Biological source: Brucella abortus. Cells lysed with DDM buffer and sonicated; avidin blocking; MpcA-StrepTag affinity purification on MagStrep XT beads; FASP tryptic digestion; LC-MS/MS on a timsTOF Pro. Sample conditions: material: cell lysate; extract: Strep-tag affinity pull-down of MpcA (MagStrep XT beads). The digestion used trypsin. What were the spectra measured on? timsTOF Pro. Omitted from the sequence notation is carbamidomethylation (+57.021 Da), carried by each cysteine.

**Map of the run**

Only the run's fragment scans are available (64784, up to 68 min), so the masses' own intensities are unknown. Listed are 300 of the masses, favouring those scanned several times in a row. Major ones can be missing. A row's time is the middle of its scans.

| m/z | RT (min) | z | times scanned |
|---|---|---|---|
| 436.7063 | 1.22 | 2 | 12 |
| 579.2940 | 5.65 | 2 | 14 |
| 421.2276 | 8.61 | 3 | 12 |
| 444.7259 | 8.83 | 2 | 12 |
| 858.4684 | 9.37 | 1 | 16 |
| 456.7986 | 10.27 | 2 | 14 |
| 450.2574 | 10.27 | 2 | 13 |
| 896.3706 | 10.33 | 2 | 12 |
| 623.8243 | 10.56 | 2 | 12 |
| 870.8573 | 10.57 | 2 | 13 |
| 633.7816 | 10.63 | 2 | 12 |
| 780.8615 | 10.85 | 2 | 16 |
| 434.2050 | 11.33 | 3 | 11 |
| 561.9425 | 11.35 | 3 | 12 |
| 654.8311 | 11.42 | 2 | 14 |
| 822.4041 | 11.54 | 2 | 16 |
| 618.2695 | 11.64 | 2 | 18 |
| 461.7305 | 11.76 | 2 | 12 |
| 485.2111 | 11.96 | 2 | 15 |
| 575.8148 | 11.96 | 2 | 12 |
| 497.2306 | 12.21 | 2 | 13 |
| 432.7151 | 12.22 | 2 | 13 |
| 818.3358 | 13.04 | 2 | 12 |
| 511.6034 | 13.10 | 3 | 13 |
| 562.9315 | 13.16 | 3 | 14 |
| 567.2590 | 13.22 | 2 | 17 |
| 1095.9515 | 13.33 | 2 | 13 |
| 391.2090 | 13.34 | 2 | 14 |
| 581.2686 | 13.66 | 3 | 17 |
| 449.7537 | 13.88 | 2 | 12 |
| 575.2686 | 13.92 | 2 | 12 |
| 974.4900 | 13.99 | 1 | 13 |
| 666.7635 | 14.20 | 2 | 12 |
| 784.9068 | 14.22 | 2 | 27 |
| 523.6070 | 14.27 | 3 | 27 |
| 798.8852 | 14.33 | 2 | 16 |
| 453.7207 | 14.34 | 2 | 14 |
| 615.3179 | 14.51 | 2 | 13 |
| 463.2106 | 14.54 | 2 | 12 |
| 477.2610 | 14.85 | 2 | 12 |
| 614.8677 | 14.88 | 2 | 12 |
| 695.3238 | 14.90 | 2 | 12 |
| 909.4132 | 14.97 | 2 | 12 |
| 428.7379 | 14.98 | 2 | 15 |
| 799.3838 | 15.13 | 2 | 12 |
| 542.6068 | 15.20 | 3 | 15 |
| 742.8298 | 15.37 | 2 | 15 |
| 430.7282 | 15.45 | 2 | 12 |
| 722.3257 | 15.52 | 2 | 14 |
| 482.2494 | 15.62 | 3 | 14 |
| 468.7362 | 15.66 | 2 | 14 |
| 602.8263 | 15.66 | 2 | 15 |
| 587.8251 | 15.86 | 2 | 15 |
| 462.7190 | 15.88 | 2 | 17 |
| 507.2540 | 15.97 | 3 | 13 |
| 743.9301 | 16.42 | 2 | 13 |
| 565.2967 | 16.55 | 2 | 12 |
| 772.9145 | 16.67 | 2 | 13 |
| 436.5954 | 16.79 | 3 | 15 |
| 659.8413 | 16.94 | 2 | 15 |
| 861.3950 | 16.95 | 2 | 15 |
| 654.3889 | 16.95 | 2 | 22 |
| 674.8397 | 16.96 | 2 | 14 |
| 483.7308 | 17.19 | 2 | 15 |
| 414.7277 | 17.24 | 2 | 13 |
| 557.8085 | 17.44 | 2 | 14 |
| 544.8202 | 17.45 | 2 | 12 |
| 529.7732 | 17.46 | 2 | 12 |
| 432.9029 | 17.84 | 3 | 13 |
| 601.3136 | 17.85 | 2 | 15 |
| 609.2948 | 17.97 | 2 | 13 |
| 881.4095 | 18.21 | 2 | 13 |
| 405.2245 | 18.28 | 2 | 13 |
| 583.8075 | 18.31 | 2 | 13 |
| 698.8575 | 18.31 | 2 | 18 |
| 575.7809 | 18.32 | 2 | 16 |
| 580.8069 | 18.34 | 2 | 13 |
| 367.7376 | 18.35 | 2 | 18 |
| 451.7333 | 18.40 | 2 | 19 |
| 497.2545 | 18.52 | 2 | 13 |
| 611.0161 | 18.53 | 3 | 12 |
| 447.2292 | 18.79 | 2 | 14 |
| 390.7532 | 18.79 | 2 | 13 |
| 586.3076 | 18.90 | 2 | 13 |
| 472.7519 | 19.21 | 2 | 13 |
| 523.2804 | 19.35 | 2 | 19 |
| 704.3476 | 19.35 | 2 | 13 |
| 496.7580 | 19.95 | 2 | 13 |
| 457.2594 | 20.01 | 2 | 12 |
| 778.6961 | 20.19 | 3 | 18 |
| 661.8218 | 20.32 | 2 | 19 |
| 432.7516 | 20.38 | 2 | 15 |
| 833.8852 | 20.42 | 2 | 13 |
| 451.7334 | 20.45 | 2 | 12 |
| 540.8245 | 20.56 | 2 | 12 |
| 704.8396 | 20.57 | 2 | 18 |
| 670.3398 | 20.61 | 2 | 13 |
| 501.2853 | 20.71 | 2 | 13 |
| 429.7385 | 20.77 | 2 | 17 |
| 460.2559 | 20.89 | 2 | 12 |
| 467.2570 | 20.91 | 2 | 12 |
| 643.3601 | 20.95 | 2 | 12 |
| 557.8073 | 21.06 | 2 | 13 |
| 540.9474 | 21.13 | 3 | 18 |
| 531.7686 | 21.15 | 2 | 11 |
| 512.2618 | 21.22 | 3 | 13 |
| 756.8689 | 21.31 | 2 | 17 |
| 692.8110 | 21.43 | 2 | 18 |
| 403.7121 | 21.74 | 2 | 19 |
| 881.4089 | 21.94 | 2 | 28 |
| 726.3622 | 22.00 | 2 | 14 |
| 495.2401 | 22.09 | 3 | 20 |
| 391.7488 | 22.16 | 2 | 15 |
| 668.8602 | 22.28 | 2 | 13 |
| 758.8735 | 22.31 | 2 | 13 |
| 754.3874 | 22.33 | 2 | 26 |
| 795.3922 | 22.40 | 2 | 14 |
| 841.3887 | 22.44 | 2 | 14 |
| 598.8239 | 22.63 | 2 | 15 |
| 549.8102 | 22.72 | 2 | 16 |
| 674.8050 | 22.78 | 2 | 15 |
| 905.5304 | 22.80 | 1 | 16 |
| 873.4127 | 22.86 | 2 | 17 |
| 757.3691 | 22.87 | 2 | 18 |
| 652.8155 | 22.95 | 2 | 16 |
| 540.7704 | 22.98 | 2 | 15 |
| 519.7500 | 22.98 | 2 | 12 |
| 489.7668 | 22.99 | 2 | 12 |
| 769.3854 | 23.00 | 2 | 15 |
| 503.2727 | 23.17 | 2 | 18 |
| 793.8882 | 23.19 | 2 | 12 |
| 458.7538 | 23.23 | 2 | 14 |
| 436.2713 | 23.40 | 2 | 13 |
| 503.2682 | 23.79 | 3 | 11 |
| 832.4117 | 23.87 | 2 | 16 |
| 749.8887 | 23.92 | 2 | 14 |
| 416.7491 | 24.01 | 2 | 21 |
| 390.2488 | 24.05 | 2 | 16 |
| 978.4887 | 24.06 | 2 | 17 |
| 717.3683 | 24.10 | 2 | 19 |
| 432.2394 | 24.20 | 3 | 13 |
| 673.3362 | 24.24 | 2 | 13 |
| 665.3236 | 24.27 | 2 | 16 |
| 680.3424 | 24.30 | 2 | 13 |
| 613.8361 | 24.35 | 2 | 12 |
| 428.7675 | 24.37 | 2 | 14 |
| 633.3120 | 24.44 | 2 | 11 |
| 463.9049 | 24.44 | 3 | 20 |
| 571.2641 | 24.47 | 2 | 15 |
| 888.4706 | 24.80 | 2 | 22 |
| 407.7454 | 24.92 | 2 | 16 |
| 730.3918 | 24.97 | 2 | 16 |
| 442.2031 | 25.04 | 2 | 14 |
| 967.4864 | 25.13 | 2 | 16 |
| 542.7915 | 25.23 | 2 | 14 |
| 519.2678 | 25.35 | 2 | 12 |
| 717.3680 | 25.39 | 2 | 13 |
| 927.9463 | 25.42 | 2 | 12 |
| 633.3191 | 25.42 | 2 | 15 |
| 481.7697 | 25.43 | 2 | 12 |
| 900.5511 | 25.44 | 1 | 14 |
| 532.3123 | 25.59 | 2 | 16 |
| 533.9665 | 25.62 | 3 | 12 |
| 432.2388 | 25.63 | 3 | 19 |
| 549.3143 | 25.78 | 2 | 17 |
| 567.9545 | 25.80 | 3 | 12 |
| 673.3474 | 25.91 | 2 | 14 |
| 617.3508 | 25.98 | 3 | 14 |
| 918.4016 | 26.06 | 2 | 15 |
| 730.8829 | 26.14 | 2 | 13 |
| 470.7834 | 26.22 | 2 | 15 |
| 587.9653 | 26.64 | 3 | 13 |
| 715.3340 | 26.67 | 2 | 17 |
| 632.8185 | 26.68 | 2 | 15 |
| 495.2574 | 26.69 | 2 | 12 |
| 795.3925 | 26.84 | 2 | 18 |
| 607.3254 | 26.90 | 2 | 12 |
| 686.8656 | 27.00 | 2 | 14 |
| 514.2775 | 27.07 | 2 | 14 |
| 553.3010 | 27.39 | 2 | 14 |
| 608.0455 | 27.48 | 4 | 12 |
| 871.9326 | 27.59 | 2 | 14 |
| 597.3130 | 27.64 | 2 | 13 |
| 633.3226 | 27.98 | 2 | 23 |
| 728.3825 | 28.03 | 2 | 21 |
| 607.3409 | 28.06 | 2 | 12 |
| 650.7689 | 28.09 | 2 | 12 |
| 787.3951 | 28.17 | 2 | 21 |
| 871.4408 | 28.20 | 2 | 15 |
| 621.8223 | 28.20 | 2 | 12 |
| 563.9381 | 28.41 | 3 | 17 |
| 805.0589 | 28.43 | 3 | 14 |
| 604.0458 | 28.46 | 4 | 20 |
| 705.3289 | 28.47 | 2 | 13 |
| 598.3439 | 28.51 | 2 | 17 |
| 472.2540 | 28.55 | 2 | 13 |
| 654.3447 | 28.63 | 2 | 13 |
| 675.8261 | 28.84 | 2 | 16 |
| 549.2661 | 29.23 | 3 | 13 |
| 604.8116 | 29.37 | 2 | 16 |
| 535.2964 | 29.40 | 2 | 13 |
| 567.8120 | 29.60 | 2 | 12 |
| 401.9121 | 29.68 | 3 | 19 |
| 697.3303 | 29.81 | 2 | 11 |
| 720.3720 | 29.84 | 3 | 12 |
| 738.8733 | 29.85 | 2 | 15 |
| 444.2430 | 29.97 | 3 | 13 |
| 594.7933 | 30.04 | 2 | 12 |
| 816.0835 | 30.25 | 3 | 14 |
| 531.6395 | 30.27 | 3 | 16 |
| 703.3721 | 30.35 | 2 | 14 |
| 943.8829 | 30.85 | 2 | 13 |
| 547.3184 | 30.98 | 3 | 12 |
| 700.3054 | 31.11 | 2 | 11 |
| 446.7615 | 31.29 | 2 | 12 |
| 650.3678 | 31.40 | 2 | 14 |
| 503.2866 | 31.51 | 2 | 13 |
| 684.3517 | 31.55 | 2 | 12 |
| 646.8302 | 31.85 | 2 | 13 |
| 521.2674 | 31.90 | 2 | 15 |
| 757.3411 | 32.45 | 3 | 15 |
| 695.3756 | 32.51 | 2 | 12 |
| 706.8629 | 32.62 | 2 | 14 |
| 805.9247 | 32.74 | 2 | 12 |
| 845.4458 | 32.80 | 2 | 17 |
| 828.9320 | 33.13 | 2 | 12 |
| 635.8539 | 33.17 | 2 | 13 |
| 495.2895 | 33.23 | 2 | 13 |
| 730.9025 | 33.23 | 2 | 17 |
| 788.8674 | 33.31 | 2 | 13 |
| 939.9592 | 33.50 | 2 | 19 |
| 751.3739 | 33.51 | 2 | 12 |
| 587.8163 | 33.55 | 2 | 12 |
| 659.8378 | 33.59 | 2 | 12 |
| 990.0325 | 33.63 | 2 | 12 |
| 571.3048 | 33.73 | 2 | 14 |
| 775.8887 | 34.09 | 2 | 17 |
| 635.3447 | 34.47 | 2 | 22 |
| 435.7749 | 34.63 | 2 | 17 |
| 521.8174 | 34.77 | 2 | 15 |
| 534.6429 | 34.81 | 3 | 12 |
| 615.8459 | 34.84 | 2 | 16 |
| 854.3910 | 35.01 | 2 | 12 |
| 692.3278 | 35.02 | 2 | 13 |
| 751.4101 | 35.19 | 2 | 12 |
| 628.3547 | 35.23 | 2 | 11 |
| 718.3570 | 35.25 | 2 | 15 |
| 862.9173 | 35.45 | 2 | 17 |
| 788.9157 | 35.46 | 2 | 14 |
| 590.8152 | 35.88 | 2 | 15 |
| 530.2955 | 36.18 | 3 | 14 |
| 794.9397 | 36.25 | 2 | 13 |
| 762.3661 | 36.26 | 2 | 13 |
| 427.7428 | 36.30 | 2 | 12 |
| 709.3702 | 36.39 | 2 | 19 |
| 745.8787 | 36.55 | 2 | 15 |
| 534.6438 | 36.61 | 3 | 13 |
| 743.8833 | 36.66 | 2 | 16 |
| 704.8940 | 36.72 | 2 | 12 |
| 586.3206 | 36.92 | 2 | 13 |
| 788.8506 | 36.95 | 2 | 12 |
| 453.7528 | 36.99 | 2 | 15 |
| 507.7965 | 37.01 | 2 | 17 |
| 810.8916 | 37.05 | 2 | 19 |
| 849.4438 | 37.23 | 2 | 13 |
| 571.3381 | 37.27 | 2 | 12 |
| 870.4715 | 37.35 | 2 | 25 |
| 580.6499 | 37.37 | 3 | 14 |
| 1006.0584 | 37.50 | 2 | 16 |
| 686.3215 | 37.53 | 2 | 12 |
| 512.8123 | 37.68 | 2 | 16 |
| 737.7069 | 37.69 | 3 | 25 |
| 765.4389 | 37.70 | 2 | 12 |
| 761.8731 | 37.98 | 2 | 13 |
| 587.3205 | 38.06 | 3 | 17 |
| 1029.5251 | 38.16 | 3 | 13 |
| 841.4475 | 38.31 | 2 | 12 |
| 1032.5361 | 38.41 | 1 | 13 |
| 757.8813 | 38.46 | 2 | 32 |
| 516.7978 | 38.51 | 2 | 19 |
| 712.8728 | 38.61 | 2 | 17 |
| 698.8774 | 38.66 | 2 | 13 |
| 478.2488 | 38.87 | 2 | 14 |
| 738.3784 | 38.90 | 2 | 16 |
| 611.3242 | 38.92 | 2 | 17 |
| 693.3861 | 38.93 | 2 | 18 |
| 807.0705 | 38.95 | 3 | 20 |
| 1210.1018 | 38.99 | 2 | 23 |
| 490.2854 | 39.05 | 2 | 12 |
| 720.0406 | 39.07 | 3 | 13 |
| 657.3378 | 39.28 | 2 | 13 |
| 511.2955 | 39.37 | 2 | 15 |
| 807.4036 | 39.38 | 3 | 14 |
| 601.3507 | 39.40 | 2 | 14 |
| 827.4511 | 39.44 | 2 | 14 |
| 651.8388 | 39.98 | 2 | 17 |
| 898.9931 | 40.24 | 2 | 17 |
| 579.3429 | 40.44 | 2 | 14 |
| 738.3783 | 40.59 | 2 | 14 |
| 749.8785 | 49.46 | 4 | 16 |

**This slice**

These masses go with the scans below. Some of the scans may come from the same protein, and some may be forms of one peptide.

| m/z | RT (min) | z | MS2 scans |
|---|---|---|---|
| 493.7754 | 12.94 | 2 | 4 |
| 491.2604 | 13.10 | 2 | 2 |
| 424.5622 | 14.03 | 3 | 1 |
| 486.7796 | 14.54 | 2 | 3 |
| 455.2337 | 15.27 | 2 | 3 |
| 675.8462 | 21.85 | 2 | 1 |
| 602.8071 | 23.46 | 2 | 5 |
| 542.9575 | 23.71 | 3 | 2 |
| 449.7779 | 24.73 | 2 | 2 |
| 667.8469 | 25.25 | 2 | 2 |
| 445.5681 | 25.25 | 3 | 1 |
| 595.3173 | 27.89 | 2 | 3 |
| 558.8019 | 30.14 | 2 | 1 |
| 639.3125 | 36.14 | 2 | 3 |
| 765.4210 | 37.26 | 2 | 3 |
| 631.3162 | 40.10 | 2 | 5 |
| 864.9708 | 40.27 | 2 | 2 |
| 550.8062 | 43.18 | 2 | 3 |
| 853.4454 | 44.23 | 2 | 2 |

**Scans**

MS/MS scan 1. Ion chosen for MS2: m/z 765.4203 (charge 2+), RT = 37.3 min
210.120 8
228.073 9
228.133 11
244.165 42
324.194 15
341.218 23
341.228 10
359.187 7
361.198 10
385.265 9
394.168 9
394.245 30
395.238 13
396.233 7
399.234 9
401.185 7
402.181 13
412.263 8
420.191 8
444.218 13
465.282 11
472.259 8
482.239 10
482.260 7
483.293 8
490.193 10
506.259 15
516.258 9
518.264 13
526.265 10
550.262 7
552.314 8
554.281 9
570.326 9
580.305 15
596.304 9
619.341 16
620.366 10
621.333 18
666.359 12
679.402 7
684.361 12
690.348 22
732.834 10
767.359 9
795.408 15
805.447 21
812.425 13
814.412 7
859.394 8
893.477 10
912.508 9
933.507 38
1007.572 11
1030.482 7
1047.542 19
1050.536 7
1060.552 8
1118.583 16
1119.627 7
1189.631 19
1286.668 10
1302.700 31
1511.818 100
Candidate sequences:
1. QVLAANQSVLFDPK [0.99]
Source protein: Outer membrane protein, hypothetical (BruAb1_0920, Q57DK0)
Interpreted peaks:
210.120: b(2)-18
228.133: b(2)
244.165: y(2)
324.194: b(3)-17
341.218: b(3)
359.187: y(3)
394.245: b(4)-18
412.263: b(4)
465.282: b(5)-18
483.293: b(5)
506.259: y(4)
580.305: b(6)-17
619.341: y(5)
795.408: b(8)-17
805.447: y(7)
812.425: b(8)
893.477: b(9)-18
933.507: y(8)
1007.572: b(10)-17
1047.542: y(9)
1118.583: y(10)
1189.631: y(11)
1286.668: b(12)
1302.700: y(12)

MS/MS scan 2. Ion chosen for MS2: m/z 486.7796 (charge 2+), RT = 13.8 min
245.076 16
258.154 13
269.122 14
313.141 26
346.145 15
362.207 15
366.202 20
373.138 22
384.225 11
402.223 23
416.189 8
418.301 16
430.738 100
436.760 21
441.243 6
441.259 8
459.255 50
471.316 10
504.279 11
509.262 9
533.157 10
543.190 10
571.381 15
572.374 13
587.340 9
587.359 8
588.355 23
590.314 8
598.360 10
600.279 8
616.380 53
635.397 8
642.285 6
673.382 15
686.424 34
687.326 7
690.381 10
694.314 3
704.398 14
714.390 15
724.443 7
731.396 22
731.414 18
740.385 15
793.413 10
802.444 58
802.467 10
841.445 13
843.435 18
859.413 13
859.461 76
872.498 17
Candidate sequences:
1. LGADEAKLR [0.70]
Source protein: Outer membrane protein, hypothetical (BruAb1_0920, Q57DK0), if the peptide is right
Interpreted peaks:
366.202: y(6)^2
598.360: y(5)-18
616.380: y(5)
714.390: y(6)-17
731.396: y(6)
802.444: y(7)
841.445: y(8)-18
859.461: y(8)

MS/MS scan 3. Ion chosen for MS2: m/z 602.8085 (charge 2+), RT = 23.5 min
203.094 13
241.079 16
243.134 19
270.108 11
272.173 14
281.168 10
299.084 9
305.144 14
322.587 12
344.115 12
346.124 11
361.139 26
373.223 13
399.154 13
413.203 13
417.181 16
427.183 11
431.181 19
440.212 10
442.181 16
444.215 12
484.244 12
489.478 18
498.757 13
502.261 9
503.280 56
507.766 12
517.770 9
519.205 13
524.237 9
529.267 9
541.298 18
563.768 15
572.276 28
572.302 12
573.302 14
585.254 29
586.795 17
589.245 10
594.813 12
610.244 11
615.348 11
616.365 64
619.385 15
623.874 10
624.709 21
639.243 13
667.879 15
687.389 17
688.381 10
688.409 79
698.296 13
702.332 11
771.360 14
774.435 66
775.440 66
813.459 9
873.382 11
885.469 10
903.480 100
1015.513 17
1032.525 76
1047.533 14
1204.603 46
Candidate sequences:
1. ATEESAIADAVK [0.90]
Source protein: Outer membrane protein, hypothetical (BruAb1_0920, Q57DK0)
Interpreted peaks:
346.124: internal EES
431.181: b(4)
503.280: y(5)
507.766: y(10)-18^2
589.245: b(6)
616.365: y(6)
702.332: b(7)
774.435: y(8)
775.440: y(8) iso1
885.469: y(9)-18
903.480: y(9)
1032.525: y(10)
1204.603: p

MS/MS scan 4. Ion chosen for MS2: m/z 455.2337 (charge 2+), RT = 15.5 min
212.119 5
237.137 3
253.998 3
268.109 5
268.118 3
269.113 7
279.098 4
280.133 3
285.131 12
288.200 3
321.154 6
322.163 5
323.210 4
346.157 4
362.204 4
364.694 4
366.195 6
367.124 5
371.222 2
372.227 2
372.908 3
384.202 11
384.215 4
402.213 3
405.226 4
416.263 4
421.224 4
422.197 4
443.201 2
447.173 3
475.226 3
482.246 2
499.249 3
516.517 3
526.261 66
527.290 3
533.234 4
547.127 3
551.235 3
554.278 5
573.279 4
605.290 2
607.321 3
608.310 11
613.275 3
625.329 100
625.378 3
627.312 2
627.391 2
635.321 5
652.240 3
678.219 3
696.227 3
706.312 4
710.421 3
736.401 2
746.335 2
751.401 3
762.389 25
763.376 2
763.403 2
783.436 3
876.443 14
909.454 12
Candidate sequences:
1. FHVSTYR [0.90]
Source protein: UPF0303 protein BruAb1_1406 (BruAb1_1406, Q57C98)
Interpreted peaks:
285.131: b(2)
321.154: y(2)-17
366.195: b(3)-18
384.202: b(3)
526.261: y(4)
607.321: y(5)-18
625.329: y(5)
762.389: y(6)
909.454: p

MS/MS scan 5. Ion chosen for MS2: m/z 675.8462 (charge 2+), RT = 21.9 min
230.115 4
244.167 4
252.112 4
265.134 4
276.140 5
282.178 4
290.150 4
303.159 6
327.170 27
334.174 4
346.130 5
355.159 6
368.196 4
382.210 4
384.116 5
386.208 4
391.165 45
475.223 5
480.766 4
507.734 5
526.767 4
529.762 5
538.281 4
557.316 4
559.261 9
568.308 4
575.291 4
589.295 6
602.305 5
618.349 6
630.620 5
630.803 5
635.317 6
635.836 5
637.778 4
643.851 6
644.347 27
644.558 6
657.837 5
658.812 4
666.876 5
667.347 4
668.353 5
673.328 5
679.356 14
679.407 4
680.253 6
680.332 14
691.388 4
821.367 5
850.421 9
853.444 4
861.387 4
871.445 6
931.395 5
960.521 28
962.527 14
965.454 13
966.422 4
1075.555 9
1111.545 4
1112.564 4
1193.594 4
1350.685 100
Candidate sequences:
1. M[Oxidation]KDPAITGAFQR [0.90]
Source protein: Outer membrane protein, hypothetical (BruAb1_0920, Q57DK0)
Interpreted peaks:
230.115: internal TGA
276.140: b(2)
327.170: b(3)-64
391.165: b(3)
480.766: y(9)^2
529.762: y(10)-17^2
538.281: y(10)^2
559.261: b(5)
643.851: p-64^2
679.356: y(6)
960.521: y(9)
1075.555: y(10)
1350.685: p

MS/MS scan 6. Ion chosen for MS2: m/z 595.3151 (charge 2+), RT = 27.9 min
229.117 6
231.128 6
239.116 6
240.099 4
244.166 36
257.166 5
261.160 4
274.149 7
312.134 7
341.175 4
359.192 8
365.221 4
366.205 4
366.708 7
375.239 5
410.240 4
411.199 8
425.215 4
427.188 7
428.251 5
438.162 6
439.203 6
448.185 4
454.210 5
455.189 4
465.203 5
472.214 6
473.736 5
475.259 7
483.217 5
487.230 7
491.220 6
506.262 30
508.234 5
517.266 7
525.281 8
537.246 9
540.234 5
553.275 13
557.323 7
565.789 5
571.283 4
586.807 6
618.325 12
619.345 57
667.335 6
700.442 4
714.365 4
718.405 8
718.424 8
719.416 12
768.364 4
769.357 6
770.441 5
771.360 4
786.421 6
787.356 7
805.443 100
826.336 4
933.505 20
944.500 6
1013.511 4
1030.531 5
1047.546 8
Relative to scan 1, the neutral mass is about 340.21 Da lighter. Recurring here: scan 1's y(2), y(3), y(4), y(5), y(7), y(8) and y(9). Shifted by that mass: that scan's b(8) to 472.214 (b(5) here).
Candidate sequences:
1. AANQSVLFDPK [0.99]
Source protein: Outer membrane protein, hypothetical (BruAb1_0920, Q57DK0)
Interpreted peaks:
239.116: b(3)-18
240.099: b(3)-17
244.166: y(2)
261.160: internal LF
359.192: y(3)
428.251: internal QSVL
454.210: b(5)-18
455.189: b(5)-17
472.214: b(5)
506.262: y(4)
553.275: b(6)-18
571.283: b(6)
586.807: p-17^2
619.345: y(5)
667.335: b(7)-17
718.405: y(6)
805.443: y(7)
933.505: y(8)
1030.531: y(9)-17
1047.546: y(9)

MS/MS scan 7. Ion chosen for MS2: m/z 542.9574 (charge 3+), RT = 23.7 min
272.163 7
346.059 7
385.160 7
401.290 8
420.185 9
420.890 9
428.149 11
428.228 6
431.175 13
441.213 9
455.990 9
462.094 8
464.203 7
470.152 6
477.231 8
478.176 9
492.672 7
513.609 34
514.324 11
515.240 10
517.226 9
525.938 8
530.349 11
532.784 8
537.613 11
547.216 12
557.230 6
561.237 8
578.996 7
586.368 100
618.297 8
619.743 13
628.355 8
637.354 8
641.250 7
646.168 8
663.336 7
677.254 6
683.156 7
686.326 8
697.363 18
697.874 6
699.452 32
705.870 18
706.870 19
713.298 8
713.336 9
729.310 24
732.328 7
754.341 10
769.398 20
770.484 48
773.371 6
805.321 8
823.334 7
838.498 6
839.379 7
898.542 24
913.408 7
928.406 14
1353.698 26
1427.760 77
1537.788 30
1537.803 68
Candidate sequences:
1. AQGDDNKQAIGQIIR [0.99]
Source protein: UPF0303 protein BruAb1_1406 (BruAb1_1406, Q57C98)
Interpreted peaks:
401.290: y(3)
420.185: b(8)-18^2
470.152: b(5)-17
586.368: y(5)
628.355: y(11)^2
699.452: y(6)
705.870: y(13)-17^2
729.310: b(7)
769.398: y(14)-18^2
770.484: y(7)
898.542: y(8)
928.406: b(9)
1353.698: y(12)-17
1427.760: y(13)
1537.803: y(14)-18

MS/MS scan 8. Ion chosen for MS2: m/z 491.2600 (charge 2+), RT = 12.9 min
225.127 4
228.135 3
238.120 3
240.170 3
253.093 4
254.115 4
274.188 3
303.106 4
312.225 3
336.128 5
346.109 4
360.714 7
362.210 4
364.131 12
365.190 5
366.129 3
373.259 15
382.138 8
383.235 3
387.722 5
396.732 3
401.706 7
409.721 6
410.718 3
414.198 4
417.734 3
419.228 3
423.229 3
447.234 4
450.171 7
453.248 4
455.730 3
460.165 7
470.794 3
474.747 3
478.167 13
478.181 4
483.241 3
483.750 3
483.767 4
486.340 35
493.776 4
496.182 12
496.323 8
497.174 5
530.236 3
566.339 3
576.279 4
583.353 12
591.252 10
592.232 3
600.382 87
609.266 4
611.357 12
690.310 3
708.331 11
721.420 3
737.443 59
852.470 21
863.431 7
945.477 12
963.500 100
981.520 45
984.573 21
Candidate sequences:
1. EDHNLVVR [0.99]
Source protein: UPF0303 protein BruAb1_1406 (BruAb1_1406, Q57C98)
Interpreted peaks:
228.135: internal NL
253.093: internal DH
274.188: y(2)
360.714: y(6)-17^2
364.131: b(3)-18
373.259: y(3)
382.138: b(3)
417.734: y(7)-18^2
478.167: b(4)-18
486.340: y(4)
496.182: b(4)
583.353: y(5)-17
591.252: b(5)-18
592.232: b(5)-17
600.382: y(5)
609.266: b(5)
708.331: b(6)
737.443: y(6)
852.470: y(7)
981.520: p

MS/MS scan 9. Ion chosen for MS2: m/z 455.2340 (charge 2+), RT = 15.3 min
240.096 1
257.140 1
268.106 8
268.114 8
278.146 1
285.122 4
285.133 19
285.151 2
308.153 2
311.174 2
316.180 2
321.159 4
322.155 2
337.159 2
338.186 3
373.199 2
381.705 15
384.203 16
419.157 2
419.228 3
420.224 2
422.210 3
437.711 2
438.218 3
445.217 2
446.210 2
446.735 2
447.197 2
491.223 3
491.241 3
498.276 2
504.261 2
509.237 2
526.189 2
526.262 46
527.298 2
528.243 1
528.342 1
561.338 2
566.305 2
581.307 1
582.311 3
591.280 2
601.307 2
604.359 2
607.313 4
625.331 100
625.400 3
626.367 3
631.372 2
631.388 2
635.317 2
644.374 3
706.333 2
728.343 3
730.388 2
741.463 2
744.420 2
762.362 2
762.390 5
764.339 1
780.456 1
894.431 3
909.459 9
Same precursor as scan 4 and at about the same time. Shared peaks include scan 4's b(2), b(3), y(4), y(5) and y(6).
Candidate sequences:
1. FHVSTYR [0.99]
Source protein: UPF0303 protein BruAb1_1406 (BruAb1_1406, Q57C98)
Interpreted peaks:
257.140: a(2)
285.133: b(2)
321.159: y(2)-17
338.186: y(2)
384.203: b(3)
509.237: y(4)-17
526.262: y(4)
625.331: y(5)
762.390: y(6)
909.459: p

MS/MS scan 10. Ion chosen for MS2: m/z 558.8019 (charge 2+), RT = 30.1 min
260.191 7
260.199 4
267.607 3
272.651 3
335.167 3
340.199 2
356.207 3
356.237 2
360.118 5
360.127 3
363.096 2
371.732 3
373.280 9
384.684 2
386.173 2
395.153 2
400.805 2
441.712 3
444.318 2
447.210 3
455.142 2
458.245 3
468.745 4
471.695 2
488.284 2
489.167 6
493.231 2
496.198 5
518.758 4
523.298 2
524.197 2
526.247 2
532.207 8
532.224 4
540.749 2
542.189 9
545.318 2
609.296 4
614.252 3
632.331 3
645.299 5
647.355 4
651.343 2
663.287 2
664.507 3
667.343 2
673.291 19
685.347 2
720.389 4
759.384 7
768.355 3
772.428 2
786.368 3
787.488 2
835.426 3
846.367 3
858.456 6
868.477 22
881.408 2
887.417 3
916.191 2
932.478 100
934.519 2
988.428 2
Candidate sequences:
1. ALPDM[Oxidation]EAILK [0.99]
Source protein: Outer membrane protein, hypothetical (BruAb1_0920, Q57DK0)
Interpreted peaks:
260.199: y(2)
373.280: y(3)
444.318: y(4)
489.167: internal PDM[Oxidation]E
673.291: b(6)
720.389: y(6)
835.426: y(7)
868.477: y(8)-64
932.478: y(8)

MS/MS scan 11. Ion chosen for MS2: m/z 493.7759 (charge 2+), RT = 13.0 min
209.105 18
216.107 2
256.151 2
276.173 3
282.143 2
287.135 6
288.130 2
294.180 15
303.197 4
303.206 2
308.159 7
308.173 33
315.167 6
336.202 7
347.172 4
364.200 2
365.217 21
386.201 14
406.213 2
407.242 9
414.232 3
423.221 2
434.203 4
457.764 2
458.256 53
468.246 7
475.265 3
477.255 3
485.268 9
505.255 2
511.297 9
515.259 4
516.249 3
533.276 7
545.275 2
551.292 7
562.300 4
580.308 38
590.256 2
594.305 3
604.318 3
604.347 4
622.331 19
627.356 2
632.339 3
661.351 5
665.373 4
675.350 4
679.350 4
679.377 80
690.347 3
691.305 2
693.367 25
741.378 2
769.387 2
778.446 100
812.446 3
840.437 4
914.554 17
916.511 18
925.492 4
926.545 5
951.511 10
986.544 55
Candidate sequences:
1. AHVVSQAFK [0.99]
Source protein: Outer membrane protein, hypothetical (BruAb1_0920, Q57DK0)
Interpreted peaks:
209.105: b(2)
276.173: y(2)-18
282.143: y(5)-17^2
287.135: internal SQA
294.180: y(2)
308.173: b(3)
315.167: internal VSQ
336.202: internal HVV
347.172: internal QAF
365.217: y(3)
386.201: internal VSQA
407.242: b(4)
414.232: internal VVSQ
434.203: internal SQAF
458.256: y(8)^2
475.265: y(4)-18
562.300: y(5)-18
580.308: y(5)
604.318: b(6)-18
622.331: b(6)
665.373: a(7)
679.377: y(6)
693.367: b(7)
778.446: y(7)
812.446: a(8)
840.437: b(8)
986.544: p

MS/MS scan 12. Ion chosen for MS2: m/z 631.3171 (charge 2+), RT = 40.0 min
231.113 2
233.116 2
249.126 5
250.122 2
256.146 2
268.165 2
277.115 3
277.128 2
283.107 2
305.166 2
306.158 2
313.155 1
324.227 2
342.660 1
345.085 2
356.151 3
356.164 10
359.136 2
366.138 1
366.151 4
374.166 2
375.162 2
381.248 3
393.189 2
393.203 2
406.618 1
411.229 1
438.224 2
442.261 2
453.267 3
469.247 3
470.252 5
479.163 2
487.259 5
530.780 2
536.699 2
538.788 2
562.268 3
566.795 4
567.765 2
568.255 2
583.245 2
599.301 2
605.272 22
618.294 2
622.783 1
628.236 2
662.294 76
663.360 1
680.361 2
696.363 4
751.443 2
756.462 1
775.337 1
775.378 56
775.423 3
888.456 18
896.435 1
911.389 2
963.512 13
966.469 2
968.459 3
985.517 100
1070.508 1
Candidate sequences:
1. EFPILGPDSMR [0.99]
Source protein: Outer membrane protein, hypothetical (BruAb1_0920, Q57DK0)
Interpreted peaks:
249.126: a(2)
268.165: internal LGP
277.115: b(2)
306.158: y(2)
324.227: internal PIL
356.164: b(3)-18
374.166: b(3)
381.248: internal PILG
393.189: y(3)
469.247: b(4)-18
487.259: b(4)
566.795: y(10)^2
605.272: y(5)
662.294: y(6)
775.378: y(7)
888.456: y(8)
985.517: y(9)

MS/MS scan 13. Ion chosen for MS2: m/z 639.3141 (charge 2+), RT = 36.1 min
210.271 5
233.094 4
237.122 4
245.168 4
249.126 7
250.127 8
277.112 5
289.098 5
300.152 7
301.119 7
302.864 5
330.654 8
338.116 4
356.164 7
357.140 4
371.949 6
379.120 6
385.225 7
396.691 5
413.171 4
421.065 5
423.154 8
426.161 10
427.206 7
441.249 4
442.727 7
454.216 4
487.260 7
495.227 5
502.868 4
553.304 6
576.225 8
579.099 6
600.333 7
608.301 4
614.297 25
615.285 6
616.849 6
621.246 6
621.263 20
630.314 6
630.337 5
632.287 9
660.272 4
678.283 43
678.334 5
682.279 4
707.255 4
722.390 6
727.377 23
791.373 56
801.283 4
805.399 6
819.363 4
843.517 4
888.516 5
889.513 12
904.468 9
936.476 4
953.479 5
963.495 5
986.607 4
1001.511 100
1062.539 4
Against scan 12, the neutral mass is about 15.99 Da heavier. Recurring here: that scan's b(4). Moved by the same mass: that scan's y(5) to 621.263, y(6) to 678.283, y(7) to 791.373, y(8) to 904.468, y(9) to 1001.511.
Candidate sequences:
1. EFPILGPDSM[Oxidation]R [0.99]
Source protein: Outer membrane protein, hypothetical (BruAb1_0920, Q57DK0)
Interpreted peaks:
249.126: a(2)
356.164: b(3)-18
357.140: internal GPDS
487.260: b(4)
600.333: b(5)
621.263: y(5)
630.314: p-18^2
660.272: y(6)-18
678.283: y(6)
727.377: y(7)-64
791.373: y(7)
904.468: y(8)
1001.511: y(9)

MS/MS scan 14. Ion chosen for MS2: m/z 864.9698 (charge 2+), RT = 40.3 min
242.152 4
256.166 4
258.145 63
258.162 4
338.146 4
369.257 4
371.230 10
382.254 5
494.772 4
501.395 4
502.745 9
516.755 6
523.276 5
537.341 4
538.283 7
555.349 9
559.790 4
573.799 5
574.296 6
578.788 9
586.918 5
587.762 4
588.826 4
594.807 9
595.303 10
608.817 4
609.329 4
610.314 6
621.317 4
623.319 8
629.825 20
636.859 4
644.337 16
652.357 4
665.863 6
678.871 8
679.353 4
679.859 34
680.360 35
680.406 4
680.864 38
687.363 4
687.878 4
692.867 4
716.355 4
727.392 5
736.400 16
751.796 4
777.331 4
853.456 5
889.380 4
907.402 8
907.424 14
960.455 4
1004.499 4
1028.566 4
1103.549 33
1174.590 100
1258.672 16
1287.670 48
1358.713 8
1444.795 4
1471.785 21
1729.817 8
Candidate sequences:
1. AVAEHVGQDPVALALPAA [0.90]
Source protein: UPF0303 protein BruAb1_1406 (BruAb1_1406, Q57C98)
Interpreted peaks:
242.152: b(3)
256.166: internal ALA
258.145: y(3)
338.146: internal AEH
371.230: y(4)
502.745: b(10)^2
555.349: y(6)
578.788: b(12)-18^2
644.337: b(13)^2
679.859: b(14)^2
680.360: b(14)^2 iso1
680.864: b(14)^2 iso2
727.392: b(15)-18^2
736.400: b(15)^2
907.424: b(9)
1103.549: b(11)
1174.590: b(12)
1287.670: b(13)
1358.713: b(14)
1471.785: b(15)

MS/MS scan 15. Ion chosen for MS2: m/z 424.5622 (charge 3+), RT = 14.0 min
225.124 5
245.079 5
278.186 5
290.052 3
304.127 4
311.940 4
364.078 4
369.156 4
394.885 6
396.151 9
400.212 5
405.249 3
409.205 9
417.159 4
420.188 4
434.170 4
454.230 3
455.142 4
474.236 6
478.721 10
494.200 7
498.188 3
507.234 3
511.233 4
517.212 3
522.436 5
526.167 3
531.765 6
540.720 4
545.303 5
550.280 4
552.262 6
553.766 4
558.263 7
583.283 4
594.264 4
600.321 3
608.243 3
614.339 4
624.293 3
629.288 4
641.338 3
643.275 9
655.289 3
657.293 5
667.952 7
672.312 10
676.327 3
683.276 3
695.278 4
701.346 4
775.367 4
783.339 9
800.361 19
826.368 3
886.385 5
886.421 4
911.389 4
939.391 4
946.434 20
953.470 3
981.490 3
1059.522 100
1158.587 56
Candidate sequences:
1. LVLEQNREDR [0.90]
Source protein: UPF0303 protein BruAb1_1406 (BruAb1_1406, Q57C98)
Interpreted peaks:
245.079: internal ED
409.205: y(6)^2
558.263: y(4)-17
672.312: y(5)-17
800.361: y(6)-17
946.434: y(7)
1059.522: y(8)
1158.587: y(9)

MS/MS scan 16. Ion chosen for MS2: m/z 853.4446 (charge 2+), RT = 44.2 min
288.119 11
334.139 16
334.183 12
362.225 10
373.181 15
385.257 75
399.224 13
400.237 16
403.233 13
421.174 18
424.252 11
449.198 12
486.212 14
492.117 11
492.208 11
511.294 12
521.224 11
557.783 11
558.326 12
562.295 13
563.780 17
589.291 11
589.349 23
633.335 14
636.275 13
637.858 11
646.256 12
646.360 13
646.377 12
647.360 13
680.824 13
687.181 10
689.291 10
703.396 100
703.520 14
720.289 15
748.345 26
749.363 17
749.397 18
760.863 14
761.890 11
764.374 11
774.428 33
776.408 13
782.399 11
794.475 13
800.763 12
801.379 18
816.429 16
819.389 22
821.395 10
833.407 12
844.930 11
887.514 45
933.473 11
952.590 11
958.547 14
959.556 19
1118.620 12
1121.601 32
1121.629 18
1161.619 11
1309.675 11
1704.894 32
Candidate sequences:
1. ALDVADYALAGGGFPIR [0.90]
Source protein: UPF0303 protein BruAb1_1406 (BruAb1_1406, Q57C98)
Interpreted peaks:
385.257: y(3)
399.224: b(4)
421.174: internal ADYA
589.349: y(5)
646.360: y(6)
703.396: y(7)
748.345: b(7)
774.428: y(8)
801.379: b(8)-18
819.389: b(8)
844.930: p-17^2
887.514: y(9)
958.547: y(10)
1121.601: y(11)

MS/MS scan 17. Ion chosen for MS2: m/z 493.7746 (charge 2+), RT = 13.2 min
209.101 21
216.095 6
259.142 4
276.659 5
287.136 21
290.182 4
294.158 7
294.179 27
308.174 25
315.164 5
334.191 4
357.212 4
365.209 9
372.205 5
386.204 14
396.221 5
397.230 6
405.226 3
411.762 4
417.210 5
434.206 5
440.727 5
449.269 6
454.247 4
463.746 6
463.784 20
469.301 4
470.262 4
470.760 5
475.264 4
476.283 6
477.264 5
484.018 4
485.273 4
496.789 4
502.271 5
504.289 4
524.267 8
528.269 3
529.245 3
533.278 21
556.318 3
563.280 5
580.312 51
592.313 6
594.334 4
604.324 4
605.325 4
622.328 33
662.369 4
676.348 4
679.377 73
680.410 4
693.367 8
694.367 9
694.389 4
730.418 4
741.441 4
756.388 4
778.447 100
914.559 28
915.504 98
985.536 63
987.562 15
The same precursor as scan 11 and at about the same time. Recurring here: scan 11's b(2), b(3), b(6), b(7), y(2), y(5), y(6) and y(7).
Candidate sequences:
1. AHVVSQAFK [0.99]
Source protein: Outer membrane protein, hypothetical (BruAb1_0920, Q57DK0)
Interpreted peaks:
209.101: b(2)
216.095: internal SQ
287.136: internal SQA
294.179: y(2)
308.174: b(3)
315.164: internal VSQ
386.204: internal VSQA
434.206: internal SQAF
475.264: y(4)-18
563.280: y(5)-17
580.312: y(5)
594.334: a(6)
604.324: b(6)-18
622.328: b(6)
676.348: b(7)-17
679.377: y(6)
693.367: b(7)
778.447: y(7)
915.504: y(8)

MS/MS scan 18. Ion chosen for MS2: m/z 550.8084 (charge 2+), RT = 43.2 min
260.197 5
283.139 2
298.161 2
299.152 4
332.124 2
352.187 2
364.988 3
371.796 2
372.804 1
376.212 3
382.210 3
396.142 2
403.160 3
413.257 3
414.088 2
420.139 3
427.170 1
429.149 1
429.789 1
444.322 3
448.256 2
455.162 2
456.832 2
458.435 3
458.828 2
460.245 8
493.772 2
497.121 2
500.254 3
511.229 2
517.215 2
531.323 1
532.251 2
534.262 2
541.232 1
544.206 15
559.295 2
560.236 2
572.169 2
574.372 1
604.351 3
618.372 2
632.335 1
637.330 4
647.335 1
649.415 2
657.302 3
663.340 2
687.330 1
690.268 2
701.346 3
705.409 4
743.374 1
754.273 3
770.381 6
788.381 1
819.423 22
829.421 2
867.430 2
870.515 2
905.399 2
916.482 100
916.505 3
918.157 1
Compared with scan 10, this peptide measures about 15.99 Da lighter. Shared peaks include scan 10's y(2) and y(4). Shifted by that mass: scan 10's b(6) to 657.302, y(7) to 819.423, y(8) to 916.482.
Candidate sequences:
1. ALPDMEAILK [0.85]
Source protein: Outer membrane protein, hypothetical (BruAb1_0920, Q57DK0)
Interpreted peaks:
260.197: y(2)
444.322: y(4)
544.206: internal PDMEA
657.302: b(6)
819.423: y(7)
916.482: y(8)

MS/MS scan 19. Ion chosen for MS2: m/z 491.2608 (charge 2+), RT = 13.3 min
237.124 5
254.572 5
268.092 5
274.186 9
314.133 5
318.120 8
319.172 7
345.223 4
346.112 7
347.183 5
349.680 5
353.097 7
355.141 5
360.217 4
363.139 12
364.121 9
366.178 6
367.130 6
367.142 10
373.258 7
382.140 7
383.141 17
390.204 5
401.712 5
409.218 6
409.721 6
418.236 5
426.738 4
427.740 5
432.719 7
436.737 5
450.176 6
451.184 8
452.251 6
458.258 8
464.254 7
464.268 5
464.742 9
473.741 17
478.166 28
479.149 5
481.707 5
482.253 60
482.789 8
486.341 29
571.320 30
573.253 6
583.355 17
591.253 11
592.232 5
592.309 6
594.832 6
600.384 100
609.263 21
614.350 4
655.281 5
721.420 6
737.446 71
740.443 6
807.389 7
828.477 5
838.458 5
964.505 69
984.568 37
The same precursor as scan 8 and at about the same time. Shared peaks include that scan's b(3), b(5), y(2), y(3), y(4), y(5) and y(6).
Candidate sequences:
1. EDHNLVVR [0.99]
Source protein: UPF0303 protein BruAb1_1406 (BruAb1_1406, Q57C98)
Interpreted peaks:
274.186: y(2)
364.121: b(3)-18
373.258: y(3)
382.140: b(3)
426.738: y(7)^2
478.166: b(4)-18
479.149: b(4)-17
482.253: p-18^2
486.341: y(4)
583.355: y(5)-17
591.253: b(5)-18
592.232: b(5)-17
600.384: y(5)
609.263: b(5)
737.446: y(6)
807.389: b(7)

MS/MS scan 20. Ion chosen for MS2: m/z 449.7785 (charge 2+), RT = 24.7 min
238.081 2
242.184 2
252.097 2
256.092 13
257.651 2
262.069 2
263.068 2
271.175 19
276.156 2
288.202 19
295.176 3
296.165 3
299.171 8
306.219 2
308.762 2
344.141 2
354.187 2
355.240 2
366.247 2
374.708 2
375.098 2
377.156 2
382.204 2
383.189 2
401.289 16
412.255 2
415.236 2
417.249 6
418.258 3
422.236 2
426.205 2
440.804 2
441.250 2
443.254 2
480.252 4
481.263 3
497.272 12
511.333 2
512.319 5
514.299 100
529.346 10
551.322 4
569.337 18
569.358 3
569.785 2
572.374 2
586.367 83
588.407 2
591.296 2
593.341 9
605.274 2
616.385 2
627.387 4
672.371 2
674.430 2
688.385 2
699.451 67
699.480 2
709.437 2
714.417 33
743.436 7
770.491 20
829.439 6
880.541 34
Compared with scan 7, the neutral mass is about 728.31 Da lighter. Shared peaks include that scan's y(3), y(5), y(6) and y(7).
Candidate sequences:
1. QAIGQIIR [0.99]
Source protein: UPF0303 protein BruAb1_1406 (BruAb1_1406, Q57C98)
Interpreted peaks:
271.175: y(2)-17
288.202: y(2)
295.176: b(3)-18
296.165: b(3)-17
299.171: internal IGQ
401.289: y(3)
412.255: internal IGQI
480.252: b(5)-18
511.333: y(4)-18
512.319: y(4)-17
529.346: y(4)
569.337: y(5)-17
586.367: y(5)
593.341: b(6)-18
699.451: y(6)
770.491: y(7)
Probable co-eluting peptide: ADSIPELR (2+, m/z 450.74): y(3) 417.249, y(4) 514.299, y(5) 627.387, y(6) 714.417, y(7) 829.439

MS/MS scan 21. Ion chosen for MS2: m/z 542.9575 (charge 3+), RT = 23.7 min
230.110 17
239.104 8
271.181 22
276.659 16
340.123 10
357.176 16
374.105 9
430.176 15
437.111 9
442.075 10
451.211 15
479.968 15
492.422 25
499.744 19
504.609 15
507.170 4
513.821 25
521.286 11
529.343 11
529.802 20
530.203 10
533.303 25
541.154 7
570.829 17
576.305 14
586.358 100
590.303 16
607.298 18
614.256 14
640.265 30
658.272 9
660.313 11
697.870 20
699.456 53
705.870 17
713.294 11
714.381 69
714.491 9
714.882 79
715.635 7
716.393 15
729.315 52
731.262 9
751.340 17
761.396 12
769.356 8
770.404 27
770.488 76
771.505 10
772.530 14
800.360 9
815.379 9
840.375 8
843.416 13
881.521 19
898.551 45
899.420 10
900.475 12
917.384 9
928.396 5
Same precursor as scan 7 and at about the same time. Recurring here: scan 7's b(7), b(9), y(5), y(6), y(7) and y(8).
Candidate sequences:
1. AQGDDNKQAIGQIIR [0.99]
Source protein: UPF0303 protein BruAb1_1406 (BruAb1_1406, Q57C98)
Interpreted peaks:
271.181: y(2)-17
513.821: y(9)^2
529.343: y(4)
586.358: y(5)
699.456: y(6)
705.870: y(13)-17^2
714.381: y(13)^2
714.882: y(13)^2 iso1
729.315: b(7)
770.488: y(7)
881.521: y(8)-17
898.551: y(8)
928.396: b(9)

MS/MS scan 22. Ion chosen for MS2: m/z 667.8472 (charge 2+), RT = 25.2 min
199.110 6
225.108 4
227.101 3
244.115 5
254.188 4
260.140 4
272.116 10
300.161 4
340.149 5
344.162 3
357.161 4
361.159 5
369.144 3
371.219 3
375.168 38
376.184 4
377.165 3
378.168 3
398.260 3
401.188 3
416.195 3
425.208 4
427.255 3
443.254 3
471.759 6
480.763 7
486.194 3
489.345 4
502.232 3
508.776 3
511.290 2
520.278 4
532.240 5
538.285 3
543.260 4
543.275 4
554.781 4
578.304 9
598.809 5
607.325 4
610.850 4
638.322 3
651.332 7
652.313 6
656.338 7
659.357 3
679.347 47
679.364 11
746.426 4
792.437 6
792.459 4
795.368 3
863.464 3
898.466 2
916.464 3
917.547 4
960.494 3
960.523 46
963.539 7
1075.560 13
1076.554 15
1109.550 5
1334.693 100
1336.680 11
Compared with scan 5, the neutral mass is about 16.00 Da lighter. The peaks in common include that scan's y(6), y(9), y(9)^2, y(10) and y(10)^2. Shifted by that mass: that scan's b(2) to 260.140, b(3) to 375.168, b(5) to 543.260.
Candidate sequences:
1. MKDPAITGAFQR [0.99]
Source protein: Outer membrane protein, hypothetical (BruAb1_0920, Q57DK0)
Interpreted peaks:
260.140: b(2)
357.161: b(3)-18
375.168: b(3)
471.759: y(9)-18^2
480.763: y(9)^2
538.285: y(10)^2
543.260: b(5)
578.304: y(5)
638.322: b(6)-18
656.338: b(6)
679.347: y(6)
792.437: y(7)
863.464: y(8)
960.523: y(9)
1075.560: y(10)
1076.554: y(10) iso1
1334.693: p

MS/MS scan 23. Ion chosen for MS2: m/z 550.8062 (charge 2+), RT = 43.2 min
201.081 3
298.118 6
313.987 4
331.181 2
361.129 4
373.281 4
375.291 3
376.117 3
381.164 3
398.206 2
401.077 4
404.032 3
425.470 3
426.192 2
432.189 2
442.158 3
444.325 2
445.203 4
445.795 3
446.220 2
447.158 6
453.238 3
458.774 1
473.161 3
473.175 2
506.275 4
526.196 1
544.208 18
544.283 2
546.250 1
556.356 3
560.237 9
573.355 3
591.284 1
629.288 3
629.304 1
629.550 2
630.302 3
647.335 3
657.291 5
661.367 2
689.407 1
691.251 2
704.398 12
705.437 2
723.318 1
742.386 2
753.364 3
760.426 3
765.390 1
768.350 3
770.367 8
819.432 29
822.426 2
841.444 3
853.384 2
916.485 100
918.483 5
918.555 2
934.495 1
The same precursor as scan 18 and at about the same time. Shared peaks include that scan's b(6), y(4), y(7) and y(8).
Candidate sequences:
1. ALPDMEAILK [0.99]
Source protein: Outer membrane protein, hypothetical (BruAb1_0920, Q57DK0)
Interpreted peaks:
373.281: y(3)
376.117: internal DME
444.325: y(4)
447.158: internal DMEA
506.275: y(9)-18^2
544.208: internal PDMEA
573.355: y(5)
657.291: b(6)
704.398: y(6)
819.432: y(7)
916.485: y(8)

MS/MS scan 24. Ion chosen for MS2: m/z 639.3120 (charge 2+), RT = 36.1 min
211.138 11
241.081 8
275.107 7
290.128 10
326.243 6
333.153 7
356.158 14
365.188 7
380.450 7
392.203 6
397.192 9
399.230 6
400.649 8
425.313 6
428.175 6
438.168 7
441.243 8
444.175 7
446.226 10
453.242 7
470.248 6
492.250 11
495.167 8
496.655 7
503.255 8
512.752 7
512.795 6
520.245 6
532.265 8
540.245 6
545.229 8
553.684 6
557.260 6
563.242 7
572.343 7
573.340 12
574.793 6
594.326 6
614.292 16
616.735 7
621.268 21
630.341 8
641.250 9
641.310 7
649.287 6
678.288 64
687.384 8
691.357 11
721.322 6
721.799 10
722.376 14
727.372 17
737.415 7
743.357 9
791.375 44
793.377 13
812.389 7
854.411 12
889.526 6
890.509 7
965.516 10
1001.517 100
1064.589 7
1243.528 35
Same precursor as scan 13 and at about the same time. The peaks in common include that scan's y(5), y(6), y(7) and y(9).
Candidate sequences:
1. EFPILGPDSM[Oxidation]R [0.99]
Source protein: Outer membrane protein, hypothetical (BruAb1_0920, Q57DK0)
Interpreted peaks:
356.158: b(3)-18
492.250: y(9)-18^2
574.793: y(10)^2
614.292: y(6)-64
621.268: y(5)
678.288: y(6)
727.372: y(7)-64
791.375: y(7)
1001.517: y(9)

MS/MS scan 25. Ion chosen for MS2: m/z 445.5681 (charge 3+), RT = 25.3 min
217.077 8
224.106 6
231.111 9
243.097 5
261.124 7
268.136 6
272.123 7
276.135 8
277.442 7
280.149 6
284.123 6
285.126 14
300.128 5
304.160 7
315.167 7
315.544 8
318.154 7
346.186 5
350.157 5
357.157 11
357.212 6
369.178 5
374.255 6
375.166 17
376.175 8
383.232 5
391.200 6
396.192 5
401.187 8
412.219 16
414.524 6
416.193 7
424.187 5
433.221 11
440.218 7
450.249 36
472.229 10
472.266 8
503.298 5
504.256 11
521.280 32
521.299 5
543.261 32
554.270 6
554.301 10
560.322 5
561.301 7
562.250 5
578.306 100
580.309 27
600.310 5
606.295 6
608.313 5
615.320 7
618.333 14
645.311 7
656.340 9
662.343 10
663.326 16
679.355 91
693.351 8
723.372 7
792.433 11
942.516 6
Same neutral mass as scan 22, at another charge and at about the same time. Shared peaks include that scan's b(3), b(5), b(6), y(5), y(6) and y(7).
Candidate sequences:
1. MKDPAITGAFQR [0.99]
Source protein: Outer membrane protein, hypothetical (BruAb1_0920, Q57DK0)
Interpreted peaks:
276.135: internal FQ
284.123: internal DPA
357.157: b(3)-18
375.166: b(3)
383.232: internal PAIT
412.219: internal KDPA
433.221: y(3)-17
450.249: y(3)
472.229: b(4)
504.256: y(4)-17
521.280: y(4)
543.261: b(5)
578.306: y(5)
656.340: b(6)
679.355: y(6)
792.433: y(7)
942.516: y(9)-18

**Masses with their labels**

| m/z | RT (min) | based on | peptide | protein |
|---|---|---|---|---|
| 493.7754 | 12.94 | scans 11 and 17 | AHVVSQAFK | Outer membrane protein, hypothetical (Q57DK0) |
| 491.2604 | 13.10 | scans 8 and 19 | EDHNLVVR | BruAb1_1406 |
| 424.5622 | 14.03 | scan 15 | LVLEQNREDR | BruAb1_1406 |
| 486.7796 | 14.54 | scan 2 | LGADEAKLR (uncertain) | Outer membrane protein, hypothetical (Q57DK0), if the peptide is right |
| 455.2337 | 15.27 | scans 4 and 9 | FHVSTYR | BruAb1_1406 |
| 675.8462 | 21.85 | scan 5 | M[Oxidation]KDPAITGAFQR | Outer membrane protein, hypothetical (Q57DK0) |
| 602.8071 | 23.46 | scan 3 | ATEESAIADAVK | Outer membrane protein, hypothetical (Q57DK0) |
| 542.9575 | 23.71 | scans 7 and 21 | AQGDDNKQAIGQIIR | BruAb1_1406 |
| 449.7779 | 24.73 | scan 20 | QAIGQIIR | BruAb1_1406 |
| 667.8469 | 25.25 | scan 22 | MKDPAITGAFQR | Outer membrane protein, hypothetical (Q57DK0) |
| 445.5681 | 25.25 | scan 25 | MKDPAITGAFQR | Outer membrane protein, hypothetical (Q57DK0) |
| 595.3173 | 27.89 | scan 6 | AANQSVLFDPK | Outer membrane protein, hypothetical (Q57DK0) |
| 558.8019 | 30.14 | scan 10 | ALPDM[Oxidation]EAILK | Outer membrane protein, hypothetical (Q57DK0) |
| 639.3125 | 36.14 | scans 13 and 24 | EFPILGPDSM[Oxidation]R | Outer membrane protein, hypothetical (Q57DK0) |
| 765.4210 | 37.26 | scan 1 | QVLAANQSVLFDPK | Outer membrane protein, hypothetical (Q57DK0) |
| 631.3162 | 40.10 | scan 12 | EFPILGPDSMR | Outer membrane protein, hypothetical (Q57DK0) |
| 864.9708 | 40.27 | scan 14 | AVAEHVGQDPVALALPAA | BruAb1_1406 |
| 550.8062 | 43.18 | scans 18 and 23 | ALPDMEAILK | Outer membrane protein, hypothetical (Q57DK0) |
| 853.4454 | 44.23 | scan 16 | ALDVADYALAGGGFPIR | BruAb1_1406 |

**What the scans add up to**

- Scans 1, 3, 5, 6, 10, 11, 12, 13, 17, 18, 22, 23, 24 and 25: 7 peptides of Outer membrane protein, hypothetical (BruAb1_0920, Q57DK0). These scans cover residues 85-98, 126-135, 146-165, 186-197 and 209-220 of its 265 residues. Scan 2 may belong here too.
- Scans 4, 7, 8, 9, 14, 15, 16, 19, 20 and 21: 7 peptides of UPF0303 protein BruAb1_1406 (BruAb1_1406, Q57C98). These scans cover residues 2-16, 86-102, 109-125 and 144-169 of its 169 residues.